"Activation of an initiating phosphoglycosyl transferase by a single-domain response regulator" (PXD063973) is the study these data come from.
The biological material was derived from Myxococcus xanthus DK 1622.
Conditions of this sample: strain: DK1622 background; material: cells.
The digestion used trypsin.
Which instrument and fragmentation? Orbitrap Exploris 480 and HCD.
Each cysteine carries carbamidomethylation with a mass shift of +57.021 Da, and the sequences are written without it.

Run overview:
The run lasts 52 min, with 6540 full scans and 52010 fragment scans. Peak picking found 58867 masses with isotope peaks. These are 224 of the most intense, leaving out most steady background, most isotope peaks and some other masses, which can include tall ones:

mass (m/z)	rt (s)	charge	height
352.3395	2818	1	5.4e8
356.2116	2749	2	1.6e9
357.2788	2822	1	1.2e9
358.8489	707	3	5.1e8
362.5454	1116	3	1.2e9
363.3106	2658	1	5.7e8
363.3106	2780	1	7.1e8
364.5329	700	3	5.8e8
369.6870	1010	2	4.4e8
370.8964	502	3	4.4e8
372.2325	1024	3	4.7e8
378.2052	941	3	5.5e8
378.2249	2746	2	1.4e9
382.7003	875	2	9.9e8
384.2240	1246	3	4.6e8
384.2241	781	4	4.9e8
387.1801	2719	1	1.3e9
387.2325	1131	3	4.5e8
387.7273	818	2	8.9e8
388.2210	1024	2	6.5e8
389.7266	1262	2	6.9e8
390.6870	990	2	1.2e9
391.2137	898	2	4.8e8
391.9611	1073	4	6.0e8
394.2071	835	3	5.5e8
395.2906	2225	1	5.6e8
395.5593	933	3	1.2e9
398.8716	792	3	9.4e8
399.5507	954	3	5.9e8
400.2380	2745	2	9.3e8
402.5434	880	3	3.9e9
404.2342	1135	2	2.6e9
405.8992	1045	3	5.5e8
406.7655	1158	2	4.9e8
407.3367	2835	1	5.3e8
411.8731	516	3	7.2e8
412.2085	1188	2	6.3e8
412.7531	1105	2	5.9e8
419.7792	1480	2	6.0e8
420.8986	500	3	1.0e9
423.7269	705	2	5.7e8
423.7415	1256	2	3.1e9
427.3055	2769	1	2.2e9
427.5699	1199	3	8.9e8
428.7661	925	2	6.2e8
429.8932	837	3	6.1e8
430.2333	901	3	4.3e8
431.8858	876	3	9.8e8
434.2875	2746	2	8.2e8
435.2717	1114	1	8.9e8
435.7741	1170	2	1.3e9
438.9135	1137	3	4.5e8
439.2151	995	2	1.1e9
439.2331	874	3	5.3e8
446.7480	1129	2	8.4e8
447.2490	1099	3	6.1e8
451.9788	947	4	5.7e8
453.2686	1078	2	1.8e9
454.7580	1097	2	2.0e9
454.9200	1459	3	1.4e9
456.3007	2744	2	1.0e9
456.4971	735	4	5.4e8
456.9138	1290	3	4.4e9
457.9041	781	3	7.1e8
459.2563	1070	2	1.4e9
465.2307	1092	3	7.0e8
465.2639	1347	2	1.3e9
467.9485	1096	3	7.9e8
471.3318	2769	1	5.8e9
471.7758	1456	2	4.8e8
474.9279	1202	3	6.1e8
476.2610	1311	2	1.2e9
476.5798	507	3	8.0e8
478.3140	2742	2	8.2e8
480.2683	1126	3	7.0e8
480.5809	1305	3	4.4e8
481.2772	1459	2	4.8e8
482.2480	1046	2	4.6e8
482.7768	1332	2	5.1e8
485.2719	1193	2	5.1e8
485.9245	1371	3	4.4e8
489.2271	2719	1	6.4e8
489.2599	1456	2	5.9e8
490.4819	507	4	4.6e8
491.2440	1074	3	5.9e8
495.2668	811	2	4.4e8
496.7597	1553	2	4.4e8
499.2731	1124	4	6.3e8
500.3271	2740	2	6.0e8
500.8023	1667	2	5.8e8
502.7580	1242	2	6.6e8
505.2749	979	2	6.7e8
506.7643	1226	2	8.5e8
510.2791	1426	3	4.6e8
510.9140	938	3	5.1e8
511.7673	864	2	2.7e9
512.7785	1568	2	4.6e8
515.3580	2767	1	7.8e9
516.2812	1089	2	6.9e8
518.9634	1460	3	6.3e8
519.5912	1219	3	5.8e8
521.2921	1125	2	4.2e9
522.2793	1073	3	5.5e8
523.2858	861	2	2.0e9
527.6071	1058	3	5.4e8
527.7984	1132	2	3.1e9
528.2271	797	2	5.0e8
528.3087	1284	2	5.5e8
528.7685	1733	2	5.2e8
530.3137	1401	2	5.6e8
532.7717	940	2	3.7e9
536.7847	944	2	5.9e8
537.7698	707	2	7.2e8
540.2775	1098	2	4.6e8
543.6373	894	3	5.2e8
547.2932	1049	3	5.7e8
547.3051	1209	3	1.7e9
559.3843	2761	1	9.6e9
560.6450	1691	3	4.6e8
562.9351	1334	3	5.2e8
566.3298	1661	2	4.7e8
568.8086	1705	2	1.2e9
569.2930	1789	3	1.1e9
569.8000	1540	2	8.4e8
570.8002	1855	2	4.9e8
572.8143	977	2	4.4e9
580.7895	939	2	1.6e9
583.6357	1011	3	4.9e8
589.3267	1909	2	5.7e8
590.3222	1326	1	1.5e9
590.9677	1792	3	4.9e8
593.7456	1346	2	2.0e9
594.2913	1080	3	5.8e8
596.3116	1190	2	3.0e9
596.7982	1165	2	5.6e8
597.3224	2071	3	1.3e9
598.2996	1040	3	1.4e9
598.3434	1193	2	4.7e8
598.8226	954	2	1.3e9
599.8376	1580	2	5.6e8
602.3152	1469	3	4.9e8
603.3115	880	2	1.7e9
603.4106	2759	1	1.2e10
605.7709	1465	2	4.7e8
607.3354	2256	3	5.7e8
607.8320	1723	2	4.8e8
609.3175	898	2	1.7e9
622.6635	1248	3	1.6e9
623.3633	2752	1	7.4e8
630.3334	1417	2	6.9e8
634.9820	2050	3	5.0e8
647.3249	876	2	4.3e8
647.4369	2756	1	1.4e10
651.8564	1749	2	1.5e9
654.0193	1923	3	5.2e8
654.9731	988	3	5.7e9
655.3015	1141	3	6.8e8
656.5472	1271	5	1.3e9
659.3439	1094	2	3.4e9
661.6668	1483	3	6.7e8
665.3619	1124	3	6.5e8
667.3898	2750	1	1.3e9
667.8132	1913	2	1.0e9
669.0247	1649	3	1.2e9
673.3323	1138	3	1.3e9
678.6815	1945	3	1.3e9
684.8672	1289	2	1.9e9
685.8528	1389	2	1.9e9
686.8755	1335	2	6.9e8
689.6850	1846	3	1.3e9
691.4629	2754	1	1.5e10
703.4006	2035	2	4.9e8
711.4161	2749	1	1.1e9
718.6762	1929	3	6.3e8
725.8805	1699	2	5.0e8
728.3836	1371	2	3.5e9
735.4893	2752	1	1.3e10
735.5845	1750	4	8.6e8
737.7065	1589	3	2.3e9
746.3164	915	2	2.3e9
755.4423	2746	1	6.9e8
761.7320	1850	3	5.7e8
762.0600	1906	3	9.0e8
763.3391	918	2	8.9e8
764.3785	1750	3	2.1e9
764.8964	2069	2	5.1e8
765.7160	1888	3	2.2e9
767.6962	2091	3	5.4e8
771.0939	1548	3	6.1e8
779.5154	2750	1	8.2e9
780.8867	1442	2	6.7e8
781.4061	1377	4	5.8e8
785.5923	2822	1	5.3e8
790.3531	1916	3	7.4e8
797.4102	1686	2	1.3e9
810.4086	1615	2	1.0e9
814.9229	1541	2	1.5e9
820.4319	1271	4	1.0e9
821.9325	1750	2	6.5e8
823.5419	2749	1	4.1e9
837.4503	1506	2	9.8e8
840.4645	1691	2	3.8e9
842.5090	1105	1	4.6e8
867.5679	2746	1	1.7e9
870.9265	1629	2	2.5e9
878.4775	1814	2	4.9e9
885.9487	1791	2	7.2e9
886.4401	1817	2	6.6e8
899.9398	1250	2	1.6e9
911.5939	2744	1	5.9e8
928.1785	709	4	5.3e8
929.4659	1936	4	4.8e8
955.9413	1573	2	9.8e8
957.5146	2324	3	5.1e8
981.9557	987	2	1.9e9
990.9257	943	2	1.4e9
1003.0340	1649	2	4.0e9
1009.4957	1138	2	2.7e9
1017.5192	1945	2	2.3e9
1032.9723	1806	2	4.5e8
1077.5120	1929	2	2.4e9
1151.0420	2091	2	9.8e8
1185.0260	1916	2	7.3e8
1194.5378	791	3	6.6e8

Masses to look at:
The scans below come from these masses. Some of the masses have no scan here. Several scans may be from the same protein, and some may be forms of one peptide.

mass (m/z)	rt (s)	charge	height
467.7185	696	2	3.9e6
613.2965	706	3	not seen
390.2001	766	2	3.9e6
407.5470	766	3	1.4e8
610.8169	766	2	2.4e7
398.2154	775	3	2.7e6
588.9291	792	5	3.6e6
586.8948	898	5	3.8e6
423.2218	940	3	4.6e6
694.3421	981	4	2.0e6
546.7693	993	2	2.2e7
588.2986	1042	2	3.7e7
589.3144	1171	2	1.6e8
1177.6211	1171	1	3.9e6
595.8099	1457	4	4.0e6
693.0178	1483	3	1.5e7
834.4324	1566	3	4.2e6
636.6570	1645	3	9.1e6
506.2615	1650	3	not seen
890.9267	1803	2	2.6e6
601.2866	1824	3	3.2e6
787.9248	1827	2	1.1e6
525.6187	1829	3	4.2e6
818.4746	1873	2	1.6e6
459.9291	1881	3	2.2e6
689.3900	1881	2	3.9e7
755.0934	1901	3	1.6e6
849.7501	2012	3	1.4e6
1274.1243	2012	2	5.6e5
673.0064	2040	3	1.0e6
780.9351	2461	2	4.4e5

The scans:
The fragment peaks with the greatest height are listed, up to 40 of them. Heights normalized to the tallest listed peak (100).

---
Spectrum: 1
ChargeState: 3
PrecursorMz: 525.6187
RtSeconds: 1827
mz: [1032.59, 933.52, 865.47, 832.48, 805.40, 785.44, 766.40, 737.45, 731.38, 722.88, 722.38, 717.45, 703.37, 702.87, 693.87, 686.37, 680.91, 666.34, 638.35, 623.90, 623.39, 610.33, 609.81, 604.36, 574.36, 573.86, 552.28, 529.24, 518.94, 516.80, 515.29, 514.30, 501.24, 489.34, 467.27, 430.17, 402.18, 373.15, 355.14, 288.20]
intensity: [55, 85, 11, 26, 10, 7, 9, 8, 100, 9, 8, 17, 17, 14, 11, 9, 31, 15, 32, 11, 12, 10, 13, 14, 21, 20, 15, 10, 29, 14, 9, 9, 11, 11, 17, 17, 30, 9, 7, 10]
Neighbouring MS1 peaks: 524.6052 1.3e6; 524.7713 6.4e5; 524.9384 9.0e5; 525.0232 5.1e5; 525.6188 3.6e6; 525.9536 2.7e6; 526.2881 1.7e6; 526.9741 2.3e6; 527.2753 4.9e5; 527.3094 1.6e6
Identified fragments: y13++ 731.38, y8 933.52, y9 1032.59, y11++ 638.35, y7 832.48, int. GEGW 430.17, y8++ 467.27, y6 717.45, y12++ iso1 703.37, y12++ 702.87, y9++ 516.80, y5 604.36, y4 489.34, y12-H2O++ 693.87, y13-H2O++ iso1 722.88, int. EGW 373.15, y13-H2O++ 722.38, int. EGW-H2O 355.14
Assignment: IGEGWVTDLDKLTK (prob. 0.99)
Protein: Alpha-1,4 glucan phosphorylase (glgP, Q1D055)

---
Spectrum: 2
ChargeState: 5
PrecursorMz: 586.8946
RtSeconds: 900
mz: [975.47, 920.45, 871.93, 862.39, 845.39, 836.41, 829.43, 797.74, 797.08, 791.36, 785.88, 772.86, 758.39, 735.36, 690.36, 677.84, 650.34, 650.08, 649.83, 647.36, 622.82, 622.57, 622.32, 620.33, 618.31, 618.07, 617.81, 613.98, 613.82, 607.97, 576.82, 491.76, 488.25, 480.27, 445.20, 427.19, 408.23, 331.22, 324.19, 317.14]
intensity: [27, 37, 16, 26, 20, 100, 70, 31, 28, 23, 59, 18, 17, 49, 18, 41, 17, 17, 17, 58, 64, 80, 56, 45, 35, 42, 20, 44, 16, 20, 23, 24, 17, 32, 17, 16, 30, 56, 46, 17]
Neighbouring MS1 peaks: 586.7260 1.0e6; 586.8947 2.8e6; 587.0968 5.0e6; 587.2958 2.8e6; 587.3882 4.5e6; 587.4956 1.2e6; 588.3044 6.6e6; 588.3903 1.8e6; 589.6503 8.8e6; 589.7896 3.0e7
Identified fragments: y16++ 836.41, y24+++ 829.43, y15++ 785.88, int. PPRPAQ 647.36, y2 331.22, y14++ 735.36, y12++ 620.33, y18+++ 613.98, y13++ 677.84, y18++ 920.45, y23+++ 797.08, y19-H2O++ 975.47, y9++ 491.76, y11++ 576.82, b4 317.14, b5 445.20, y17++ 871.93, b5-H2O 427.19
Assignment: ASASQPPRPAQPATTDDSGLGHDAASLRR (prob. 0.90)
Protein: Alpha-1,4 glucan phosphorylase (glgP, Q1D055)

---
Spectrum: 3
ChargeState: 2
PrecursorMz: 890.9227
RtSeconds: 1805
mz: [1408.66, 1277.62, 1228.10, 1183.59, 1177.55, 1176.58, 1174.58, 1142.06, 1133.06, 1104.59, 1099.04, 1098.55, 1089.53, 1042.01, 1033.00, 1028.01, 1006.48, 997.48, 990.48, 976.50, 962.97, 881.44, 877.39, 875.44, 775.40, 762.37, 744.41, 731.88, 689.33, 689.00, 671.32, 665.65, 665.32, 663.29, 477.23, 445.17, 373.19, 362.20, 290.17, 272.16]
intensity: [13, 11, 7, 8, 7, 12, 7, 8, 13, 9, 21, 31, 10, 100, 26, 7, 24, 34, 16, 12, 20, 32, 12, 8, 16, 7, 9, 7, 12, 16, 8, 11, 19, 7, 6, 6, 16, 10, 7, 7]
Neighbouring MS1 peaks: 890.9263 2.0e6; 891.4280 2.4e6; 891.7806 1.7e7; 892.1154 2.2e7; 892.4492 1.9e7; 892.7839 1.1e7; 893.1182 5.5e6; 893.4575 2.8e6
Identified fragments: y10 990.48, b3 373.19, y14 1408.66, y9 877.39, y12 1176.58, y13 1277.62, y11 1089.53, y4 362.20, y8 762.37, y7 663.29, y5 477.23
Assignment: MIQMTSVLDVADN(deam)SGAK (prob. 0.98)
Protein: Large ribosomal subunit protein uL14 (rplN, Q1D765)

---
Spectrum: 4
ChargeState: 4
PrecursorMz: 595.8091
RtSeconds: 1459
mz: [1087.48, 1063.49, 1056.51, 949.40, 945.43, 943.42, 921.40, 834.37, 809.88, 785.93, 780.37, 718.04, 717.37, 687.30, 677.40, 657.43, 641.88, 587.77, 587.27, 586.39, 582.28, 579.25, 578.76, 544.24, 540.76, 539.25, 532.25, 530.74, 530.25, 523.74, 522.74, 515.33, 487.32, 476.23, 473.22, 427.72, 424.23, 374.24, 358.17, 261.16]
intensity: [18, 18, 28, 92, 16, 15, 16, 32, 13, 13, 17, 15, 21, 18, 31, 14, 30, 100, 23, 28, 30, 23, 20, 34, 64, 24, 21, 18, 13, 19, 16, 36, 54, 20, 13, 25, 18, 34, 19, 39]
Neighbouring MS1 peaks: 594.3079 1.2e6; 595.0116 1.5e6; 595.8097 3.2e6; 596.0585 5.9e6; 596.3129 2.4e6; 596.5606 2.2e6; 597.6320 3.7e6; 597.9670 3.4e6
Identified fragments: y4 487.32, y2 261.16, y3 374.24, y5 586.39, b10-H2O 1056.51, b4-H2O 424.23, b8-H2O 780.37, y20+++ 718.04, b9-H2O 943.42, y6 657.43, b15-H2O++ 809.88
Assignment: EVGRPDGSYIKFDGN(deam)SAVLINK (prob. 0.70)
Protein: Large ribosomal subunit protein uL14 (rplN, Q1D765), if the peptide is right

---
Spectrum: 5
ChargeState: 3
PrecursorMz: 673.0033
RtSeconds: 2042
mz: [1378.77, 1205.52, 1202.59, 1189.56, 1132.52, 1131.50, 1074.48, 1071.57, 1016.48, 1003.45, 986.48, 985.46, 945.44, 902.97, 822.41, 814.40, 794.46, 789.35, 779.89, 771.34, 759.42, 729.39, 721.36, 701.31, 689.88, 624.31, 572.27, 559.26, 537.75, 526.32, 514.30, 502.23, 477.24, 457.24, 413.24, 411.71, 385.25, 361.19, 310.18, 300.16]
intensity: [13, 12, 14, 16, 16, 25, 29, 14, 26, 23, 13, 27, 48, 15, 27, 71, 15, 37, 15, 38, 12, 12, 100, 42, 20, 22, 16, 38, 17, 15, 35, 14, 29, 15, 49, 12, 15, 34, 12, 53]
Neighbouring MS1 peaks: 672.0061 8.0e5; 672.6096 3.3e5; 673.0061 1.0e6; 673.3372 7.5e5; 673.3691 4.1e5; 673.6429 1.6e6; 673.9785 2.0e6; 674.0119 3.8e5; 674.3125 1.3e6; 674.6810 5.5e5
Identified fragments: y7 721.36, y7++ 361.19, y5 477.24, y8 822.41, y9 985.46, y6 624.31, y10 1132.52, y11 1189.56, b8 729.39, y8++ 411.71
Assignment: ITDSLAAGVGFYTPFGASSR (prob. 0.65); else LTDSLAAGVGFYTPFGASSR (prob. 0.25)
Protein: Outer membrane protein P1 (MXAN_7040, Q1CWS0)
Probably co-isolated: EQRYPDVDAMLEDFYK (3+, m/z 673.64): y2 310.18, y3 457.24, y4 572.27, y5 701.31, b6 789.35, y6 814.40, y7 945.44, b8 1003.45, b9 1074.48, y9 1131.50, b10 1205.52

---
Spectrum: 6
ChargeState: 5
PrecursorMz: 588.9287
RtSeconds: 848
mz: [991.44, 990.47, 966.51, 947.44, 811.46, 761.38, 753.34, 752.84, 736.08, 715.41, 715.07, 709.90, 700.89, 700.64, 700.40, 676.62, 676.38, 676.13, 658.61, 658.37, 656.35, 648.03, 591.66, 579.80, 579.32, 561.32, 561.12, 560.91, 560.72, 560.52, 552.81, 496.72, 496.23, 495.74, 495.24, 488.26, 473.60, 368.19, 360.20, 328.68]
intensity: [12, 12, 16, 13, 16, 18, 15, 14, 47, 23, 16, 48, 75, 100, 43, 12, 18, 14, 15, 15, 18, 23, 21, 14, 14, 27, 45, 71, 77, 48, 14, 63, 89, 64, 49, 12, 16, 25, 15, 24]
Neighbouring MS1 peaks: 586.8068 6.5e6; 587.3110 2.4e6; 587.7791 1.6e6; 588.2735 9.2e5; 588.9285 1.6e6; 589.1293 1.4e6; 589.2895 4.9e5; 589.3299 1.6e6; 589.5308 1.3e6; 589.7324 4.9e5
Identified fragments: no assignments
Assignment: no confident match

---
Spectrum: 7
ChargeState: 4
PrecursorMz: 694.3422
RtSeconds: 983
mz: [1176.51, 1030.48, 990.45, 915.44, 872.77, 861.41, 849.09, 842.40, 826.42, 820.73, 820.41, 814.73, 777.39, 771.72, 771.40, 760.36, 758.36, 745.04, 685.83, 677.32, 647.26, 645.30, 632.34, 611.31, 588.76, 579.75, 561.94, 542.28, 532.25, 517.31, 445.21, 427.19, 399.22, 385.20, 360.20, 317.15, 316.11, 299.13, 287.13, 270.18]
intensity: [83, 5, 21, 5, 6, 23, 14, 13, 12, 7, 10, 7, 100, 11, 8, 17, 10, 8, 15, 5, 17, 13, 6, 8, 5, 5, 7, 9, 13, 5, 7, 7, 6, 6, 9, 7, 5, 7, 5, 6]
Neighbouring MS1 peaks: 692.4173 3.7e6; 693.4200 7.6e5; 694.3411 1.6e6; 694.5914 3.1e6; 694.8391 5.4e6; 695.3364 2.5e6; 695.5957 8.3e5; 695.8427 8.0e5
Against scan 2, this peptide measures about 156.10 Da lighter. Recurring here: that scan's b4 and b5. Moved by the same mass, divided by the ion's charge: that scan's y12++ to 542.28 (y11++ here), y16++ to 758.36 (y15++ here), y18++ to 842.40 (y17++ here), y18+++ to 561.94 (y17+++ here), y23+++ to 745.04 (y22+++ here).
Identified fragments: y23+++ 777.39, y25+++ 849.09, y17++ 842.40, y8 826.42, y15++ 758.36, y11++ 542.28, y22+++ 745.04, b5 445.21, b5-H2O 427.19, b4 317.15, b4-H2O 299.13, y17+++ 561.94, y26+++ 872.77, y7++ 385.20, y6 632.34, int. ASQ 287.13, y5 517.31
Assignment: ASASQPPRPAQPATTDDSGLGHDAASLR (prob. 0.90)
Protein: Alpha-1,4 glucan phosphorylase (glgP, Q1D055)

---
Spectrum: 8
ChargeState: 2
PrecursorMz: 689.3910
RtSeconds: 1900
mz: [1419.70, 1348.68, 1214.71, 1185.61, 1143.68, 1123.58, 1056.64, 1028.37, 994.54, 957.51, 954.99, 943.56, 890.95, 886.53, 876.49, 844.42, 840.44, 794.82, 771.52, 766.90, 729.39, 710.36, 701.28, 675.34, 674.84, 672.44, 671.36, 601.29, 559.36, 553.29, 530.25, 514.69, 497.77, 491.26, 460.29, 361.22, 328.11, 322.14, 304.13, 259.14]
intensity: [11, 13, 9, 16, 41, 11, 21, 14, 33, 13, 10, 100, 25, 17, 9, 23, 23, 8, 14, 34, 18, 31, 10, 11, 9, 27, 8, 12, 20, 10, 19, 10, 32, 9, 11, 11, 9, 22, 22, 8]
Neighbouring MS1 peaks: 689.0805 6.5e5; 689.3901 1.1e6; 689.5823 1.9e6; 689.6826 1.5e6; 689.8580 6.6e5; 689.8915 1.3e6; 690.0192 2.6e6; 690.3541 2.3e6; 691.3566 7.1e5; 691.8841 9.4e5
Identified fragments: y9 943.56, y11 1143.68, y6 672.44, b3-H2O 304.13, b3 322.14, y10 1056.64, y5 559.36, y8 886.53, y3 361.22, y4 460.29, y12 1214.71
Assignment: YASIGDVIVVSVR (prob. 0.99)
Protein: Large ribosomal subunit protein uL14 (rplN, Q1D765)
Probably co-isolated: M(ox)MGHDLPDDLYGAVVEPLGHVSAASR (4+, m/z 689.08): y5 491.26, b6 701.28, y10 994.54, b9 1028.37

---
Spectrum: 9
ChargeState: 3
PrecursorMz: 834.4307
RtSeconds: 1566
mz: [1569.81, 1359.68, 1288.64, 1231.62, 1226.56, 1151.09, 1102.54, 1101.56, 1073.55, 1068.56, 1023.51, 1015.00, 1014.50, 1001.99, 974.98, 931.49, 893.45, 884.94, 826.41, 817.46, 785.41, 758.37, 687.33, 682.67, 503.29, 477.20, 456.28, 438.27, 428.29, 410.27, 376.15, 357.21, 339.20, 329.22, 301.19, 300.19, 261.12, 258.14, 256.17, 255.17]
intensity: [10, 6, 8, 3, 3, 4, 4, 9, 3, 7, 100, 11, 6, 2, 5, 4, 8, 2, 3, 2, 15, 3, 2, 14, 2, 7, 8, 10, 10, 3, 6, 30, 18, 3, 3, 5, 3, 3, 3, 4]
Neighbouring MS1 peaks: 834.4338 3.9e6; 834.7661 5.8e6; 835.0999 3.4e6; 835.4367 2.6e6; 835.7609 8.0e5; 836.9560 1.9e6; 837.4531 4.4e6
Identified fragments: y18++ 1023.51, b4 357.21, b4-H2O 339.20, y14++ 785.41, y18-NH3++ 1015.00, b5-H2O 438.27, y14 1569.81, a5 428.29, y20++ 1101.56, b5 456.28, y11 1288.64, y16++ 893.45, int. PYDT 477.20, y9 1068.56, y18-H2O++ 1014.50, y12 1359.68, int. PYD 376.15, b3 300.19, y17++ 974.98, y21++ 1151.09, y8 931.49, int. VVG 256.17, y10 1231.62, a4 329.22, int. PY 261.12, y4 503.29, int. PYDTPI 687.33, y16-NH3++ 884.94
Assignment: TVVGVPYDTPIAGYHNNTVNTLR (prob. 0.99)
Protein: Alpha-1,4 glucan phosphorylase (glgP, Q1D055)

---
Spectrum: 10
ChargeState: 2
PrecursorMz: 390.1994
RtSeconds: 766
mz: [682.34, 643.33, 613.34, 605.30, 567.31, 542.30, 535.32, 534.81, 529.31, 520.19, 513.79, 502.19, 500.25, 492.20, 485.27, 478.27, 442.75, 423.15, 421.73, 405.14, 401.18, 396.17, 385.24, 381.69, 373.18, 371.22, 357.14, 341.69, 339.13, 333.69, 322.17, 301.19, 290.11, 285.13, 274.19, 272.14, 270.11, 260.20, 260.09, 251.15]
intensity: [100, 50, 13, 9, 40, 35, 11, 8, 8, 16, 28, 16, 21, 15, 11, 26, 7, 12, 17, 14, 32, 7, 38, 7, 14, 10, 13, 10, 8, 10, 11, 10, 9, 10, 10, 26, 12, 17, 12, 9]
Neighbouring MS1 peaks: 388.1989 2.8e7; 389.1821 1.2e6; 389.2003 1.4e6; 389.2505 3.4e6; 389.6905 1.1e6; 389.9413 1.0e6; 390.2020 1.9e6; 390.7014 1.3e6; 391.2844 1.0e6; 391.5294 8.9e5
Identified fragments: y6 682.34, y5 567.31, y2 260.20, b5 520.19, b5-H2O 502.19, b4 357.14, b3 270.11, int. DGSY 423.15, int. DGS 260.09, b4-H2O 339.13
Assignment: PDGSYIK (prob. 0.98)
Protein: Large ribosomal subunit protein uL14 (rplN, Q1D765)

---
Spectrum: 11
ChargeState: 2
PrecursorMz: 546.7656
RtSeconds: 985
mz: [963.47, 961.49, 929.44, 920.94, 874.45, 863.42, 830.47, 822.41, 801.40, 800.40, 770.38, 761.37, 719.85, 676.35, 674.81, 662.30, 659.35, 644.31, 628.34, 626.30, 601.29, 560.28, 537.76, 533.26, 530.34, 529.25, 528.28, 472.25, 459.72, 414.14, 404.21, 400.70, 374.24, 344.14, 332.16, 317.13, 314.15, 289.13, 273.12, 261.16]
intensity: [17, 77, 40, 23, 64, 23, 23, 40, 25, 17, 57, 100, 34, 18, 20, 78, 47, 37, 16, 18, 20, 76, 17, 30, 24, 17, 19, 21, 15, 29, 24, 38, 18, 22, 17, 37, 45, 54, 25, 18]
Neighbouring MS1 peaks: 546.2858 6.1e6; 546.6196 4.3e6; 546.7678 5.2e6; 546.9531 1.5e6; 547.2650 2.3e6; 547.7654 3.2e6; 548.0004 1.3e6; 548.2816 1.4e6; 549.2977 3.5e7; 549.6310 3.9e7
Identified fragments: y7 761.37, y6 662.30, y9 961.49, b5 560.28, y8 874.45, b3-H2O 314.15, y5 533.26, y4 404.21, prec-H2O++ 537.76, b3 332.16
Assignment: MSLVEEGAEK (prob. 0.99)
Protein: Alpha-1,4 glucan phosphorylase (glgP, Q1D055)

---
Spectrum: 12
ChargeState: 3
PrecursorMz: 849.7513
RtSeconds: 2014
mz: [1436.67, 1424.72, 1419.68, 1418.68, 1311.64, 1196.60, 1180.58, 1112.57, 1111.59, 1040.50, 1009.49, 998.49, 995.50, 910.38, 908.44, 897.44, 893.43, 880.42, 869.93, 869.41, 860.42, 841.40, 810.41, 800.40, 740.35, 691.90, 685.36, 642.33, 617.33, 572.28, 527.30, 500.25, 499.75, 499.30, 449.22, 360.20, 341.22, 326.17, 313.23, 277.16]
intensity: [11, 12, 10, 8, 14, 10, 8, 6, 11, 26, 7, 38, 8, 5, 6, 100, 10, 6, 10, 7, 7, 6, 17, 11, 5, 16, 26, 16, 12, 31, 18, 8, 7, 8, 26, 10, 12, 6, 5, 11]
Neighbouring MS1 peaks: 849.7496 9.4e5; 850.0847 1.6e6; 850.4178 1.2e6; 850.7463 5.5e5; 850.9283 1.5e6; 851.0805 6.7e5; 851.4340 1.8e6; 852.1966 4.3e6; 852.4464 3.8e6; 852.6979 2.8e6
Identified fragments: y8 897.44, y9 998.49, y5 572.28, y8++ 449.22, y6 685.36, b5 527.30, b8 810.41, b6 642.33, b4 341.22, b14 1436.67, y7 800.40, y10 1111.59, y3 360.20, y9++ iso1 500.25, a5 499.30, y16++ 869.41, y16-H2O++ 860.42, y9++ 499.75, int. PDL 326.17, y8-NH3 880.42, a4 313.23
Assignment: AGVLWDPAPSPDETLTPDLPDANR (prob. 0.90)
Protein: Outer membrane protein P1 (MXAN_7040, Q1CWS0)

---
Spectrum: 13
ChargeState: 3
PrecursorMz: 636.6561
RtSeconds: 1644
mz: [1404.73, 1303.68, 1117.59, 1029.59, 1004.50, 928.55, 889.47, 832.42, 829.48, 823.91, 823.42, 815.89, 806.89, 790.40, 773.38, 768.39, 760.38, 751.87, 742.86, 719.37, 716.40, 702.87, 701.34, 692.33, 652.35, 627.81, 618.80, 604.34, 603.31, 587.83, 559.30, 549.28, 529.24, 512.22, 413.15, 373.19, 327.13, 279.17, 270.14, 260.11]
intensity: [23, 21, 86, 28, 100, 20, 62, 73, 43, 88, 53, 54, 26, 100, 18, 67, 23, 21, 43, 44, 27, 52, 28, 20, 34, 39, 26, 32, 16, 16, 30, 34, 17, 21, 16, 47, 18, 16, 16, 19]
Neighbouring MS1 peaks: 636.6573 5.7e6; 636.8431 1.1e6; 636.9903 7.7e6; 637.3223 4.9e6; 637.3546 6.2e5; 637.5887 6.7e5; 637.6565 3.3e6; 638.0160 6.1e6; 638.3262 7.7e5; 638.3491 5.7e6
Compared with scan 3, this peptide measures about 127.12 Da heavier. Recurring here: that scan's b3. Shifted by that mass: scan 3's y5 to 604.34 (y6 here), y7 to 790.40 (y8 here), y8 to 889.47 (y9 here), y9 to 1004.50 (y10 here), y10 to 1117.59 (y11 here).
Identified fragments: y8 790.40, y10 1004.50, y16-NH3++ 823.91, y11 1117.59, y16++ 832.42, y15++ 768.39, y9 889.47, y16-H2O++ 823.42, y14++ 702.87, b3 373.19, y7 719.37, y13++ 652.35, y6 604.34, y11++ 559.30, y14 1404.73, y13 1303.68, int. QM 260.11
Assignment: MIQMTSVLDVADNSGAKK (prob. 0.99)
Protein: Large ribosomal subunit protein uL14 (rplN, Q1D765)

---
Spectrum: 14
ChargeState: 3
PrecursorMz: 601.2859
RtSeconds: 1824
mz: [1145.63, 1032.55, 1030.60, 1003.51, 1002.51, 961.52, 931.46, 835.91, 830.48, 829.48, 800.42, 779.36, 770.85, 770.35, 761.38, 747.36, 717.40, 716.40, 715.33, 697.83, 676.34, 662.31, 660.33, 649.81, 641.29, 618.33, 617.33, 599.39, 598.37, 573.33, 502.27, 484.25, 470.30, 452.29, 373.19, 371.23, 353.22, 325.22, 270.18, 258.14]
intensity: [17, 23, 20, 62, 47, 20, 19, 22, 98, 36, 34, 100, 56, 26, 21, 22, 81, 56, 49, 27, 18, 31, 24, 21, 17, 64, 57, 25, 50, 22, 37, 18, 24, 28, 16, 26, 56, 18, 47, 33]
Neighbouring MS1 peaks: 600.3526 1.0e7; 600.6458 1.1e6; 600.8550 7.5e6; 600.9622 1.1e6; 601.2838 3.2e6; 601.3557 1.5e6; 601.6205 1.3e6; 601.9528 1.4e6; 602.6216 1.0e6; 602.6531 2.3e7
Identified fragments: y15++ 779.36, y15-NH3++ 770.85, y14++ 715.33, y3-NH3 258.14, y7 662.31, y15-H2O++ 770.35, y16++ 835.91, y13++ 649.81, y8 761.38, b3 373.19
Assignment: MIQMTSVLDVADNSGAK with a sodium ion in place of a proton (+21.982 Da); the site is not settled (prob. 0.40)
Protein: Large ribosomal subunit protein uL14 (rplN, Q1D765), if the peptide is right

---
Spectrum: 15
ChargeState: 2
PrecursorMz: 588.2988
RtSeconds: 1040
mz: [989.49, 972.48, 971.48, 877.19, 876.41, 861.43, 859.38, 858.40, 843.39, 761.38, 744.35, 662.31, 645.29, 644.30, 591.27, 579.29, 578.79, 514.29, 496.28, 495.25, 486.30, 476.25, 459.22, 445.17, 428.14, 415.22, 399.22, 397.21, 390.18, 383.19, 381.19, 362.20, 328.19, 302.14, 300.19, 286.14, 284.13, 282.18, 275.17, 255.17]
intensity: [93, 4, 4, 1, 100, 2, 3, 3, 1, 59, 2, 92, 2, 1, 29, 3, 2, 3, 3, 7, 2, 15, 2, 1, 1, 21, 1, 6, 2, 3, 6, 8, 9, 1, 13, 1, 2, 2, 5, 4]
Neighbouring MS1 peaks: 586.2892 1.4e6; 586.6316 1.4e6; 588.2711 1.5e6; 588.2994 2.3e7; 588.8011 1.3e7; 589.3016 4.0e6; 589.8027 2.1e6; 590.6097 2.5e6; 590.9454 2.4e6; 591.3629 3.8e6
Identified fragments: y9 876.41, y10 989.49, y7 662.31, y8 761.38, y6 591.27, b4 415.22, y5 476.25, b3 300.19, int. VLD 328.19, y4 362.20, y10++ 495.25, y8++ 381.19, b4-H2O 397.21, y3 275.17, y10-H2O iso1 972.48, y10-H2O 971.48, y9-NH3 859.38, b5-H2O 496.28, y9-H2O 858.40, prec-H2O++ 579.29, b5 514.29, b3-H2O 282.18, y5-NH3 459.22, y7-NH3 645.29, y8-NH3 744.35, int. LDVA 399.22, int. DVA 286.14, y7-H2O 644.30
Assignment: SVLDVADNSGAK (prob. 0.99)
Protein: Large ribosomal subunit protein uL14 (rplN, Q1D765)

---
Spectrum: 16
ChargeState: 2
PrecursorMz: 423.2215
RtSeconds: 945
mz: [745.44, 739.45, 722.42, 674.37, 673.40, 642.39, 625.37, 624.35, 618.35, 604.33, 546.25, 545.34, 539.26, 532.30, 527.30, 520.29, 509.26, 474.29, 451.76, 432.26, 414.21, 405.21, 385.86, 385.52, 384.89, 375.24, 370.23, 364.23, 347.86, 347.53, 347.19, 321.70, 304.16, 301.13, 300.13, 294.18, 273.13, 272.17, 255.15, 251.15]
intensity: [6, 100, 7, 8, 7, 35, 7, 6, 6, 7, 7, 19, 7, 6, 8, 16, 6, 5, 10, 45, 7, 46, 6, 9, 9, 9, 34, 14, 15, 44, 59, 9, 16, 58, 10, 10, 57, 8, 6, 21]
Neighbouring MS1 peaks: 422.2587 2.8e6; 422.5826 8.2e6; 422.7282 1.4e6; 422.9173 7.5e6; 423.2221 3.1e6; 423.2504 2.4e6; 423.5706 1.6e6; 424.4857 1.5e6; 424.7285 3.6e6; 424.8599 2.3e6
Identified fragments: no assignments
Assignment: none found
Seems to contain ions of: LIHYPPLKER (3+, m/z 422.58): y2 304.16, b3 364.23, y3 432.26, b4 527.30, y4 545.34, b5 624.35, y5 642.39, y6 739.45

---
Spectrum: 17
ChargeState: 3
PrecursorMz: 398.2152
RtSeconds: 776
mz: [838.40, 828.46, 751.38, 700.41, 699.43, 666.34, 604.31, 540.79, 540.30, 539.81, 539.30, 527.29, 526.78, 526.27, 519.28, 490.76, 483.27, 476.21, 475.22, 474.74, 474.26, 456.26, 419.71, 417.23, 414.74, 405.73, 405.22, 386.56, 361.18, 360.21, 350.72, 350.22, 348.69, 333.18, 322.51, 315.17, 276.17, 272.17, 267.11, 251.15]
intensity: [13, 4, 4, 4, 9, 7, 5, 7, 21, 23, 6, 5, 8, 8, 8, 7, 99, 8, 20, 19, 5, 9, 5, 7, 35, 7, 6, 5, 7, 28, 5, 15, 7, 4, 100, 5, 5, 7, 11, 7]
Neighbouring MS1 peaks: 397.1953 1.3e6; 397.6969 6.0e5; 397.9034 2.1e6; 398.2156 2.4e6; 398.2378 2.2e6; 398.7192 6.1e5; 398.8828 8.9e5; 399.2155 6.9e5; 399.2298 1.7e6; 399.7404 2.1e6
Identified fragments: y8-NH3++ 475.22, y8-H2O++ 474.74, b6-H2O++ 350.22, y7 838.40, b6-H2O 699.43, y4 476.21, y3 361.18, y5 604.31, y7++ 419.71, b6-NH3 700.41, y6 751.38
Assignment: IIQSFKDEGR (prob. 0.99)
Protein: PUA domain-containing protein (MXAN_3282, Q1D792)

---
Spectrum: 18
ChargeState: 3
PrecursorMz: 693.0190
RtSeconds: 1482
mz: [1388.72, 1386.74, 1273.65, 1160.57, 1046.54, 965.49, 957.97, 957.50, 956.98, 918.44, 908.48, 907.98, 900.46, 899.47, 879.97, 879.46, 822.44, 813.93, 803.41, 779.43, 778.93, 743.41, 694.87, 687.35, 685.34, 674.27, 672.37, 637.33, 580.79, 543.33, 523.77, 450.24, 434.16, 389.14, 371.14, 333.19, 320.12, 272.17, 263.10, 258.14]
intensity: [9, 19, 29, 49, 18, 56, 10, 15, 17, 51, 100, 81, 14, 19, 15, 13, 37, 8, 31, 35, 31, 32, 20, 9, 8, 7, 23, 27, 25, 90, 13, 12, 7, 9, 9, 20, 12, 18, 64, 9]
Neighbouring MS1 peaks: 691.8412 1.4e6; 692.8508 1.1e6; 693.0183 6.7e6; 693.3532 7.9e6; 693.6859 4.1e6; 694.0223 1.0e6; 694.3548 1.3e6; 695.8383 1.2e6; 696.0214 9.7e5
Identified fragments: y17++ iso1 908.48, y5 543.33, y17++ 907.98, b2 263.10, y18++ 965.49, y8 918.44, y10 1160.57, y15++ 822.44, y14++ iso1 779.43, y13++ 743.41, y7 803.41, y14++ 778.93, y11 1273.65, y11++ 637.33, y10++ 580.79, y6 672.37, y3 333.19, b9-H2O 899.47, y12 1386.74, y9 1046.54, y5++ 272.17, y18-NH3++ 956.98, y16++ iso1 879.97, b9-NH3 900.46, y9++ 523.77, y16++ 879.46, b3 320.12, int. SAV 258.14, y15-NH3++ 813.93, b4 434.16
Assignment: FDGNSAVLINKDMEPIGTR (prob. 0.99)
Protein: Large ribosomal subunit protein uL14 (rplN, Q1D765)

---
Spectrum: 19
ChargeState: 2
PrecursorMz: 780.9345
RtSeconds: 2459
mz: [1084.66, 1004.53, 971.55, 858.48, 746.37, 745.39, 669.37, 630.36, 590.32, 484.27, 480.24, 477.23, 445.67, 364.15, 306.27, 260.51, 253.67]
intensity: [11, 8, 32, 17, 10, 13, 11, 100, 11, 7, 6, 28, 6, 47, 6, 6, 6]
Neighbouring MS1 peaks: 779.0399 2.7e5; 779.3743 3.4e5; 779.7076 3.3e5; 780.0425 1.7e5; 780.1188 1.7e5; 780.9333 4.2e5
Identified fragments: y6 630.36, b3 364.15, y9 971.55, b4 477.23, y8 858.48, y7 745.39, b5 590.32, y10 1084.66
Assignment: TFDLIILDPPAFAK (prob. 0.90)
Protein: PUA domain-containing protein (MXAN_3282, Q1D792)

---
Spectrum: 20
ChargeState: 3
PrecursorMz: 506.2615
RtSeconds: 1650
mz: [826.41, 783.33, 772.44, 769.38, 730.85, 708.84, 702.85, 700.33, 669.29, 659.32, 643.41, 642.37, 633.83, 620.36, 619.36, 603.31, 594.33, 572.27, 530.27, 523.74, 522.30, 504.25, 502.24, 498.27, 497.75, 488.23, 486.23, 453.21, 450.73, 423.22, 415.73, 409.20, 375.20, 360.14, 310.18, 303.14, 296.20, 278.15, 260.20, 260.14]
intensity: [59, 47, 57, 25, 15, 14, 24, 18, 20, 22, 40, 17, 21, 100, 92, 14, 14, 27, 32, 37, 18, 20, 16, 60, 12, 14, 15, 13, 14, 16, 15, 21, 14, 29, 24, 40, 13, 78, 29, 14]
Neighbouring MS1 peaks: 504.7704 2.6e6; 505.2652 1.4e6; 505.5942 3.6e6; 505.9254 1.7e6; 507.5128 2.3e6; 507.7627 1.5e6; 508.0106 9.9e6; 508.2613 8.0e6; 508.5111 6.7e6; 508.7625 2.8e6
Identified fragments: no assignments
Assignment: no reliable match

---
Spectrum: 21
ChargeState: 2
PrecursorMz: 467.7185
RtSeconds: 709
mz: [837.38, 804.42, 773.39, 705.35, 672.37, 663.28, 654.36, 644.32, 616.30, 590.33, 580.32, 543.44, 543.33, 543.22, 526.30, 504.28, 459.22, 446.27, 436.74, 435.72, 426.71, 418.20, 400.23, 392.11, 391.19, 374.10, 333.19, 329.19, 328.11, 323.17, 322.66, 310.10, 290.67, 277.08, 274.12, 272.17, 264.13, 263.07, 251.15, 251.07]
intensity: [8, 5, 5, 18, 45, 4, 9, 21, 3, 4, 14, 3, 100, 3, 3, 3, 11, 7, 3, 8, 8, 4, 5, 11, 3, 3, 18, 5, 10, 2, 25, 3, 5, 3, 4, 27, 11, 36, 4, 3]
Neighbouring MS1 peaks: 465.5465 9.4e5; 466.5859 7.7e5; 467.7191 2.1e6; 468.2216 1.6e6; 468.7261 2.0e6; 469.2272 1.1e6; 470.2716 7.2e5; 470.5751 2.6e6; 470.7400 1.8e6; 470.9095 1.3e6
Against scan 18, the neutral mass is about 1142.61 Da lighter. The peaks in common include that scan's y3, y5 and y6.
Identified fragments: y5 543.33, y6 672.37, b2 263.07, y3 333.19, b3 392.11, b3-CH4SO 328.11, y6-H2O 654.36, prec-CH4SO++ 435.72, y4 446.27, int. M(ox)E 277.08, y5-NH3 526.30, b3-H2O 374.10
Assignment: DM(ox)EPIGTR (prob. 0.99)
Protein: Large ribosomal subunit protein uL14 (rplN, Q1D765)

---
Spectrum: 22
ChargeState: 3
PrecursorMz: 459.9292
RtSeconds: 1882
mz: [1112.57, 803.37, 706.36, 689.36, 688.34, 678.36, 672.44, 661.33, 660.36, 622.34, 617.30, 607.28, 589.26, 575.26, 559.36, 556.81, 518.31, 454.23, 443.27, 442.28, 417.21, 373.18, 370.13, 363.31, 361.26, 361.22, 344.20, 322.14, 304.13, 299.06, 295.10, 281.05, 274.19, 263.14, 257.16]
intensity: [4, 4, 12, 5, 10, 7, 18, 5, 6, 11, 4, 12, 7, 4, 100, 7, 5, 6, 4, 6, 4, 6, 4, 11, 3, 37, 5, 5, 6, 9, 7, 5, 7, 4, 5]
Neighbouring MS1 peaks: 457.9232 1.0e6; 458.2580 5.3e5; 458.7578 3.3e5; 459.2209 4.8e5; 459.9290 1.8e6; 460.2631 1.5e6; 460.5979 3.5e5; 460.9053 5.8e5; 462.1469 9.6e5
Same neutral mass as scan 8, in a different charge state and at about the same time. Recurring here: that scan's b3, y3, y5 and y6.
Identified fragments: y5 559.36, y3 361.22, y6 672.44, b6 607.28, b7-H2O 688.34, y2 274.19, b6-H2O 589.26, b3-H2O 304.13, y4-H2O 442.28, y3-NH3 344.20, b3 322.14, y2-NH3 257.16, b4-H2O 417.21
Assignment: YASIGDVIVVSVR (prob. 0.99)
Protein: Large ribosomal subunit protein uL14 (rplN, Q1D765)

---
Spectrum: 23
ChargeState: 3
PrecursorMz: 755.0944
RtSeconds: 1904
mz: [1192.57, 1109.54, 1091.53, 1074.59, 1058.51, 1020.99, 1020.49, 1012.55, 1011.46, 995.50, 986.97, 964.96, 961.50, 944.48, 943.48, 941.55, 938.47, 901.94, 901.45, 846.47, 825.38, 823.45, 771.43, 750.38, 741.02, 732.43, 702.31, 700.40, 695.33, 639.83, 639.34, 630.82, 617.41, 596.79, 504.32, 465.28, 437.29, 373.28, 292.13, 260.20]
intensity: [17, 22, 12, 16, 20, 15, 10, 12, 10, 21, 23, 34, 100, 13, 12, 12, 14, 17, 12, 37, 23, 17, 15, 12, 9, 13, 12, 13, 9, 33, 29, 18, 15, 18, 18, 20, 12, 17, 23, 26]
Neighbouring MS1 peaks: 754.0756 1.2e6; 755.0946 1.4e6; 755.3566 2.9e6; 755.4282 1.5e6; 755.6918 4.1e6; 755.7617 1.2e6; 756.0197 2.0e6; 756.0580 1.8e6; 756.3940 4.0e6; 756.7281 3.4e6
Identified fragments: b17-NH3++ 823.45, y7 771.43, y6 700.40, y9 941.55
Assignment: VEGDVKLPQSVVAGIAVTPLDR (prob. 0.60)
Protein: Outer membrane protein P1 (MXAN_7040, Q1CWS0), if the peptide is right

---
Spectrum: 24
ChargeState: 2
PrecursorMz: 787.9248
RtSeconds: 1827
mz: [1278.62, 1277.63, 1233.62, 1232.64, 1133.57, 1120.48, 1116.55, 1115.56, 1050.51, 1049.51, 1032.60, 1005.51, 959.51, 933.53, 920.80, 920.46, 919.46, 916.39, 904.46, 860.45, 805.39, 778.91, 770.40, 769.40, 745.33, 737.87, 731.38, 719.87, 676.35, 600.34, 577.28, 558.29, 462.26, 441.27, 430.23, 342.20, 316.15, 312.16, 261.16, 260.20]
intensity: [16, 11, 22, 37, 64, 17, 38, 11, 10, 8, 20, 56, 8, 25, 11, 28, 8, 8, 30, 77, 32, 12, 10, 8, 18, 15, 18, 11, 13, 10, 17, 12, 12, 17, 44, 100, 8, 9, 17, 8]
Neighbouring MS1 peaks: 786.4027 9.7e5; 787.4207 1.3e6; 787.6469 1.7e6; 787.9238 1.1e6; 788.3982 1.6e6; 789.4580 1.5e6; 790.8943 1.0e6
Identified fragments: b3 342.20, y10 1133.57, y9 1005.51, y10-NH3 1116.55, y11 1232.64, y7 805.39, y8 904.46, y5 577.28, b4 441.27, y6 676.35, y4 462.26, prec-NH3++ 778.91, y10-H2O++ 558.29, y10-H2O 1115.56, y2 260.20
Assignment: DLLVQTVEVDSDLK isolated at M+1 (prob. 0.90)
Protein: Peptidase, S8A (Subtilisin) subfamily (MXAN_0653, Q1DEK2)

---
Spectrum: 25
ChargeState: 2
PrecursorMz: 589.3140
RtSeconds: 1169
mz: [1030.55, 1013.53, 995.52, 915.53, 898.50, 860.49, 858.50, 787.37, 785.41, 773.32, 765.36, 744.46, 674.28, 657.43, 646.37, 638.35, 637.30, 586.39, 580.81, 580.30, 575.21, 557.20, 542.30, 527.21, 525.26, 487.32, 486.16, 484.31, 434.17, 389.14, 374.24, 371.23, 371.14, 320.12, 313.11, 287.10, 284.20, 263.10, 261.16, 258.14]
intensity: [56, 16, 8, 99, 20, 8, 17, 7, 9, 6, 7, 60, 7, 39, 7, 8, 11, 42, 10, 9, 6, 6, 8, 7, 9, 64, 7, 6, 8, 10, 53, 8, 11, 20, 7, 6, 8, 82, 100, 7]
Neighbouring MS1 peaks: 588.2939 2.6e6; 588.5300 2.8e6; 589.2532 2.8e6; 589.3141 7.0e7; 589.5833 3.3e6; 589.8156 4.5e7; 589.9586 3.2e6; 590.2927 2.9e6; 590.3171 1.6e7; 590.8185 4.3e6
Against scan 18, this peptide measures about 899.42 Da lighter. The peaks in common include scan 18's b2, b3 and b4. Moved by the same mass: that scan's y10 to 261.16 (y2 here), y11 to 374.24 (y3 here), y12 to 487.32 (y4 here).
Identified fragments: y2 261.16, y9 915.53, b2 263.10, y4 487.32, y7 744.46, y10 1030.55, y3 374.24, y5 586.39, y6 657.43, y9-NH3 898.50, b3 320.12, y8 858.50, y10-NH3 1013.53, prec-NH3++ 580.81, int. AVL 284.20, int. SAVL 371.23, b4 434.17, b8-NH3 787.37, int. SAV 258.14, b7-NH3 674.28, int. DGN 287.10, b6-NH3 575.21
Assignment: FDGNSAVLINK (prob. 0.99)
Protein: Large ribosomal subunit protein uL14 (rplN, Q1D765)

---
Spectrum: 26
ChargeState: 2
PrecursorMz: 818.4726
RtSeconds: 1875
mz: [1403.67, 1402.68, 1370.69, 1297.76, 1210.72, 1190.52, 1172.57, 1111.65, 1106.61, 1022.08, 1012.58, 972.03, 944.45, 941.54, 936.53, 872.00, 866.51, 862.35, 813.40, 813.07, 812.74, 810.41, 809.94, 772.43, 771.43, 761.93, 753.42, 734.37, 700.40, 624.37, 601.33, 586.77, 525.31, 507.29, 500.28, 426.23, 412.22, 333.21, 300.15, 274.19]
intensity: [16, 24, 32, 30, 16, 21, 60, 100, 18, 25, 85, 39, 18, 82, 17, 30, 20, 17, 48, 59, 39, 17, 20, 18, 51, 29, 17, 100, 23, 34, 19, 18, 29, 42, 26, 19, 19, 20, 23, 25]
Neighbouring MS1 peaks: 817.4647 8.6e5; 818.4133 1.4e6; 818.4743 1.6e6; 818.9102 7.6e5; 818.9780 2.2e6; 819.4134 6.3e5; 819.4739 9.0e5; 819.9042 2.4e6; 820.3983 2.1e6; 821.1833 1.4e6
Identified fragments: y11 1111.65, y10 1012.58, y9 941.54, y7 771.43, b5-H2O 507.29, b6 624.37, y13 1297.76, y15++ 761.93, b5 525.31, y4 500.28, y6 700.40, y8-H2O 866.51, int. PQSV 412.22, b4 426.23, y5 601.33, y12 1210.72
Assignment: LPQSVVAGIAVTPLDR (prob. 0.99)
Protein: Outer membrane protein P1 (MXAN_7040, Q1CWS0)

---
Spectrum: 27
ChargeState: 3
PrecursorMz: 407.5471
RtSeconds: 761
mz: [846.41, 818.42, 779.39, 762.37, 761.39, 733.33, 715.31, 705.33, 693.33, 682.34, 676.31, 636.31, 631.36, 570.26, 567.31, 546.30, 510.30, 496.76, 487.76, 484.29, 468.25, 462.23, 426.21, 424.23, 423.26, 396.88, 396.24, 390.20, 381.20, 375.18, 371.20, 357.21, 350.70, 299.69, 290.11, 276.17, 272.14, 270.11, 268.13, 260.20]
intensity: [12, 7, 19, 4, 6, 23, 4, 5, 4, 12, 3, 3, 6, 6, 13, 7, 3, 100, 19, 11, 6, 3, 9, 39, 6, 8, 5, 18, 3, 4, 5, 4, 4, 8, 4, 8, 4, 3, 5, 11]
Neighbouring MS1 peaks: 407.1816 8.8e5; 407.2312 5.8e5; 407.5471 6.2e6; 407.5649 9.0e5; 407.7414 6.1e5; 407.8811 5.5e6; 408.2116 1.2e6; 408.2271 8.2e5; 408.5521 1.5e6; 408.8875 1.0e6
Relative to scan 10, this peptide measures about 441.24 Da heavier. Shared peaks include that scan's y2, y5 and y6.
Identified fragments: y9++ 496.76, b4-H2O 424.23, y7 779.39, y9-H2O++ 487.76, y7++ 390.20, y5 567.31, y6 682.34, y2 260.20, int. GRPD 426.21, y10++ 546.30, y3 423.26, y7-H2O 761.39, y8++ 468.25, b3-H2O 268.13, b7-H2O 693.33, y7-NH3 762.37, int. PDG 270.11, y4 510.30, y7-H2O++ 381.20, b6-H2O 636.31
Assignment: EVGRPDGSYIK (prob. 0.99)
Protein: Large ribosomal subunit protein uL14 (rplN, Q1D765)

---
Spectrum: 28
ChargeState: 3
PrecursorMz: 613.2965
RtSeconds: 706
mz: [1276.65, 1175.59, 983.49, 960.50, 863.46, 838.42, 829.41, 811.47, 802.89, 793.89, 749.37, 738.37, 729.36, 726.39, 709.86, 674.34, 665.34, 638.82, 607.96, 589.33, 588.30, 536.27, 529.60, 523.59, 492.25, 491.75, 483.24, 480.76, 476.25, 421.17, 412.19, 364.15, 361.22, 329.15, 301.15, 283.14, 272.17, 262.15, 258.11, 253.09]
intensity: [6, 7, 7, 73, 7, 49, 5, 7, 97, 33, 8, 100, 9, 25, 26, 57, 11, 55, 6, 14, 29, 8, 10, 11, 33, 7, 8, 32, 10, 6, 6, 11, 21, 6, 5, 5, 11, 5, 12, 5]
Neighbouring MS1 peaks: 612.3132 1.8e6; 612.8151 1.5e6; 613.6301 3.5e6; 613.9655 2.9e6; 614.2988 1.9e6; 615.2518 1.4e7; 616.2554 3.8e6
Identified fragments: y13++ 638.82, y12++ 588.30, y5 476.25, y11-NH3++ 536.27, y12 1175.59, y13 1276.65
Assignment: (ac)-MIQM(ox)TSVLDVADNSGAK (prob. 0.50); else (ac)-M(ox)IQMTSVLDVADNSGAK (prob. 0.10)
Protein: Large ribosomal subunit protein uL14 (rplN, Q1D765), if the peptide is right

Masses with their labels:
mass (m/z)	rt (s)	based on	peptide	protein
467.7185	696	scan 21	DM(ox)EPIGTR	rplN
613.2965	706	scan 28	(ac)-MIQM(ox)TSVLDVADNSGAK (uncertain)	rplN, if the peptide is right
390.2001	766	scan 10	PDGSYIK	rplN
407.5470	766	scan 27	EVGRPDGSYIK	rplN
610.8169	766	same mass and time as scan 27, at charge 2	EVGRPDGSYIK	rplN
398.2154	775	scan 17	IIQSFKDEGR	PUA domain-containing protein (Q1D792)
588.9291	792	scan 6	unknown	-
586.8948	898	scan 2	ASASQPPRPAQPATTDDSGLGHDAASLRR	glgP
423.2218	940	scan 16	unknown	-
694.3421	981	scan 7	ASASQPPRPAQPATTDDSGLGHDAASLR	glgP
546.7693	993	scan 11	MSLVEEGAEK	glgP
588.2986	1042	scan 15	SVLDVADNSGAK	rplN
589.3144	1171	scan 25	FDGNSAVLINK	rplN
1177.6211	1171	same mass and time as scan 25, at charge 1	FDGNSAVLINK	rplN
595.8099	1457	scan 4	EVGRPDGSYIKFDGN(deam)SAVLINK (uncertain)	rplN, if the peptide is right
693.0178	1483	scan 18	FDGNSAVLINKDMEPIGTR	rplN
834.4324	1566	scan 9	TVVGVPYDTPIAGYHNNTVNTLR	glgP
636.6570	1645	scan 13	MIQMTSVLDVADNSGAKK	rplN
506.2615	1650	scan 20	unknown	-
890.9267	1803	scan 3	MIQMTSVLDVADN(deam)SGAK	rplN
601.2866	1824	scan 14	MIQMTSVLDVADNSGAK, carrying a sodium ion in place of a proton (+21.982 Da) at an undetermined site (only a guess)	rplN, if the peptide is right
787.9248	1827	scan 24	DLLVQTVEVDSDLK isolated at M+1	Peptidase, S8A (Subtilisin) subfamily (Q1DEK2)
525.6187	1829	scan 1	IGEGWVTDLDKLTK	glgP
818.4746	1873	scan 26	LPQSVVAGIAVTPLDR	Outer membrane protein P1 (Q1CWS0)
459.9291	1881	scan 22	YASIGDVIVVSVR	rplN
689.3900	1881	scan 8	YASIGDVIVVSVR	rplN
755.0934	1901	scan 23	VEGDVKLPQSVVAGIAVTPLDR (uncertain)	Outer membrane protein P1 (Q1CWS0), if the peptide is right
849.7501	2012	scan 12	AGVLWDPAPSPDETLTPDLPDANR	Outer membrane protein P1 (Q1CWS0)
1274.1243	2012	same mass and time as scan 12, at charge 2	AGVLWDPAPSPDETLTPDLPDANR	Outer membrane protein P1 (Q1CWS0)
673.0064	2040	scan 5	ITDSLAAGVGFYTPFGASSR (I or L uncertain)	Outer membrane protein P1 (Q1CWS0)
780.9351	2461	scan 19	TFDLIILDPPAFAK	PUA domain-containing protein (Q1D792)

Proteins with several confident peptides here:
- Scans 1, 2, 7, 9 and 11: 5 peptides of Alpha-1,4 glucan phosphorylase (glgP, Q1D055). These scans cover residues 5-33, 229-251, 429-438 and 508-521 of its 834 residues.
- Scans 3, 8, 10, 13, 15, 18, 21, 22, 25 and 27: 9 peptides of Large ribosomal subunit protein uL14 (rplN, Q1D765). These scans cover residues 1-18, 32-44 and 68-97 of its 122 residues. Scans 4, 14 and 28 may belong here too.
- Scans 5, 12 and 26: 3 peptides of Outer membrane protein P1 (MXAN_7040, Q1CWS0). These scans cover residues 101-120, 247-262 and 320-343 of its 397 residues. Scan 23 may belong here too.
- Scans 17 and 19: 2 peptides of PUA domain-containing protein (MXAN_3282, Q1D792). These scans cover residues 290-313 of its 403 residues.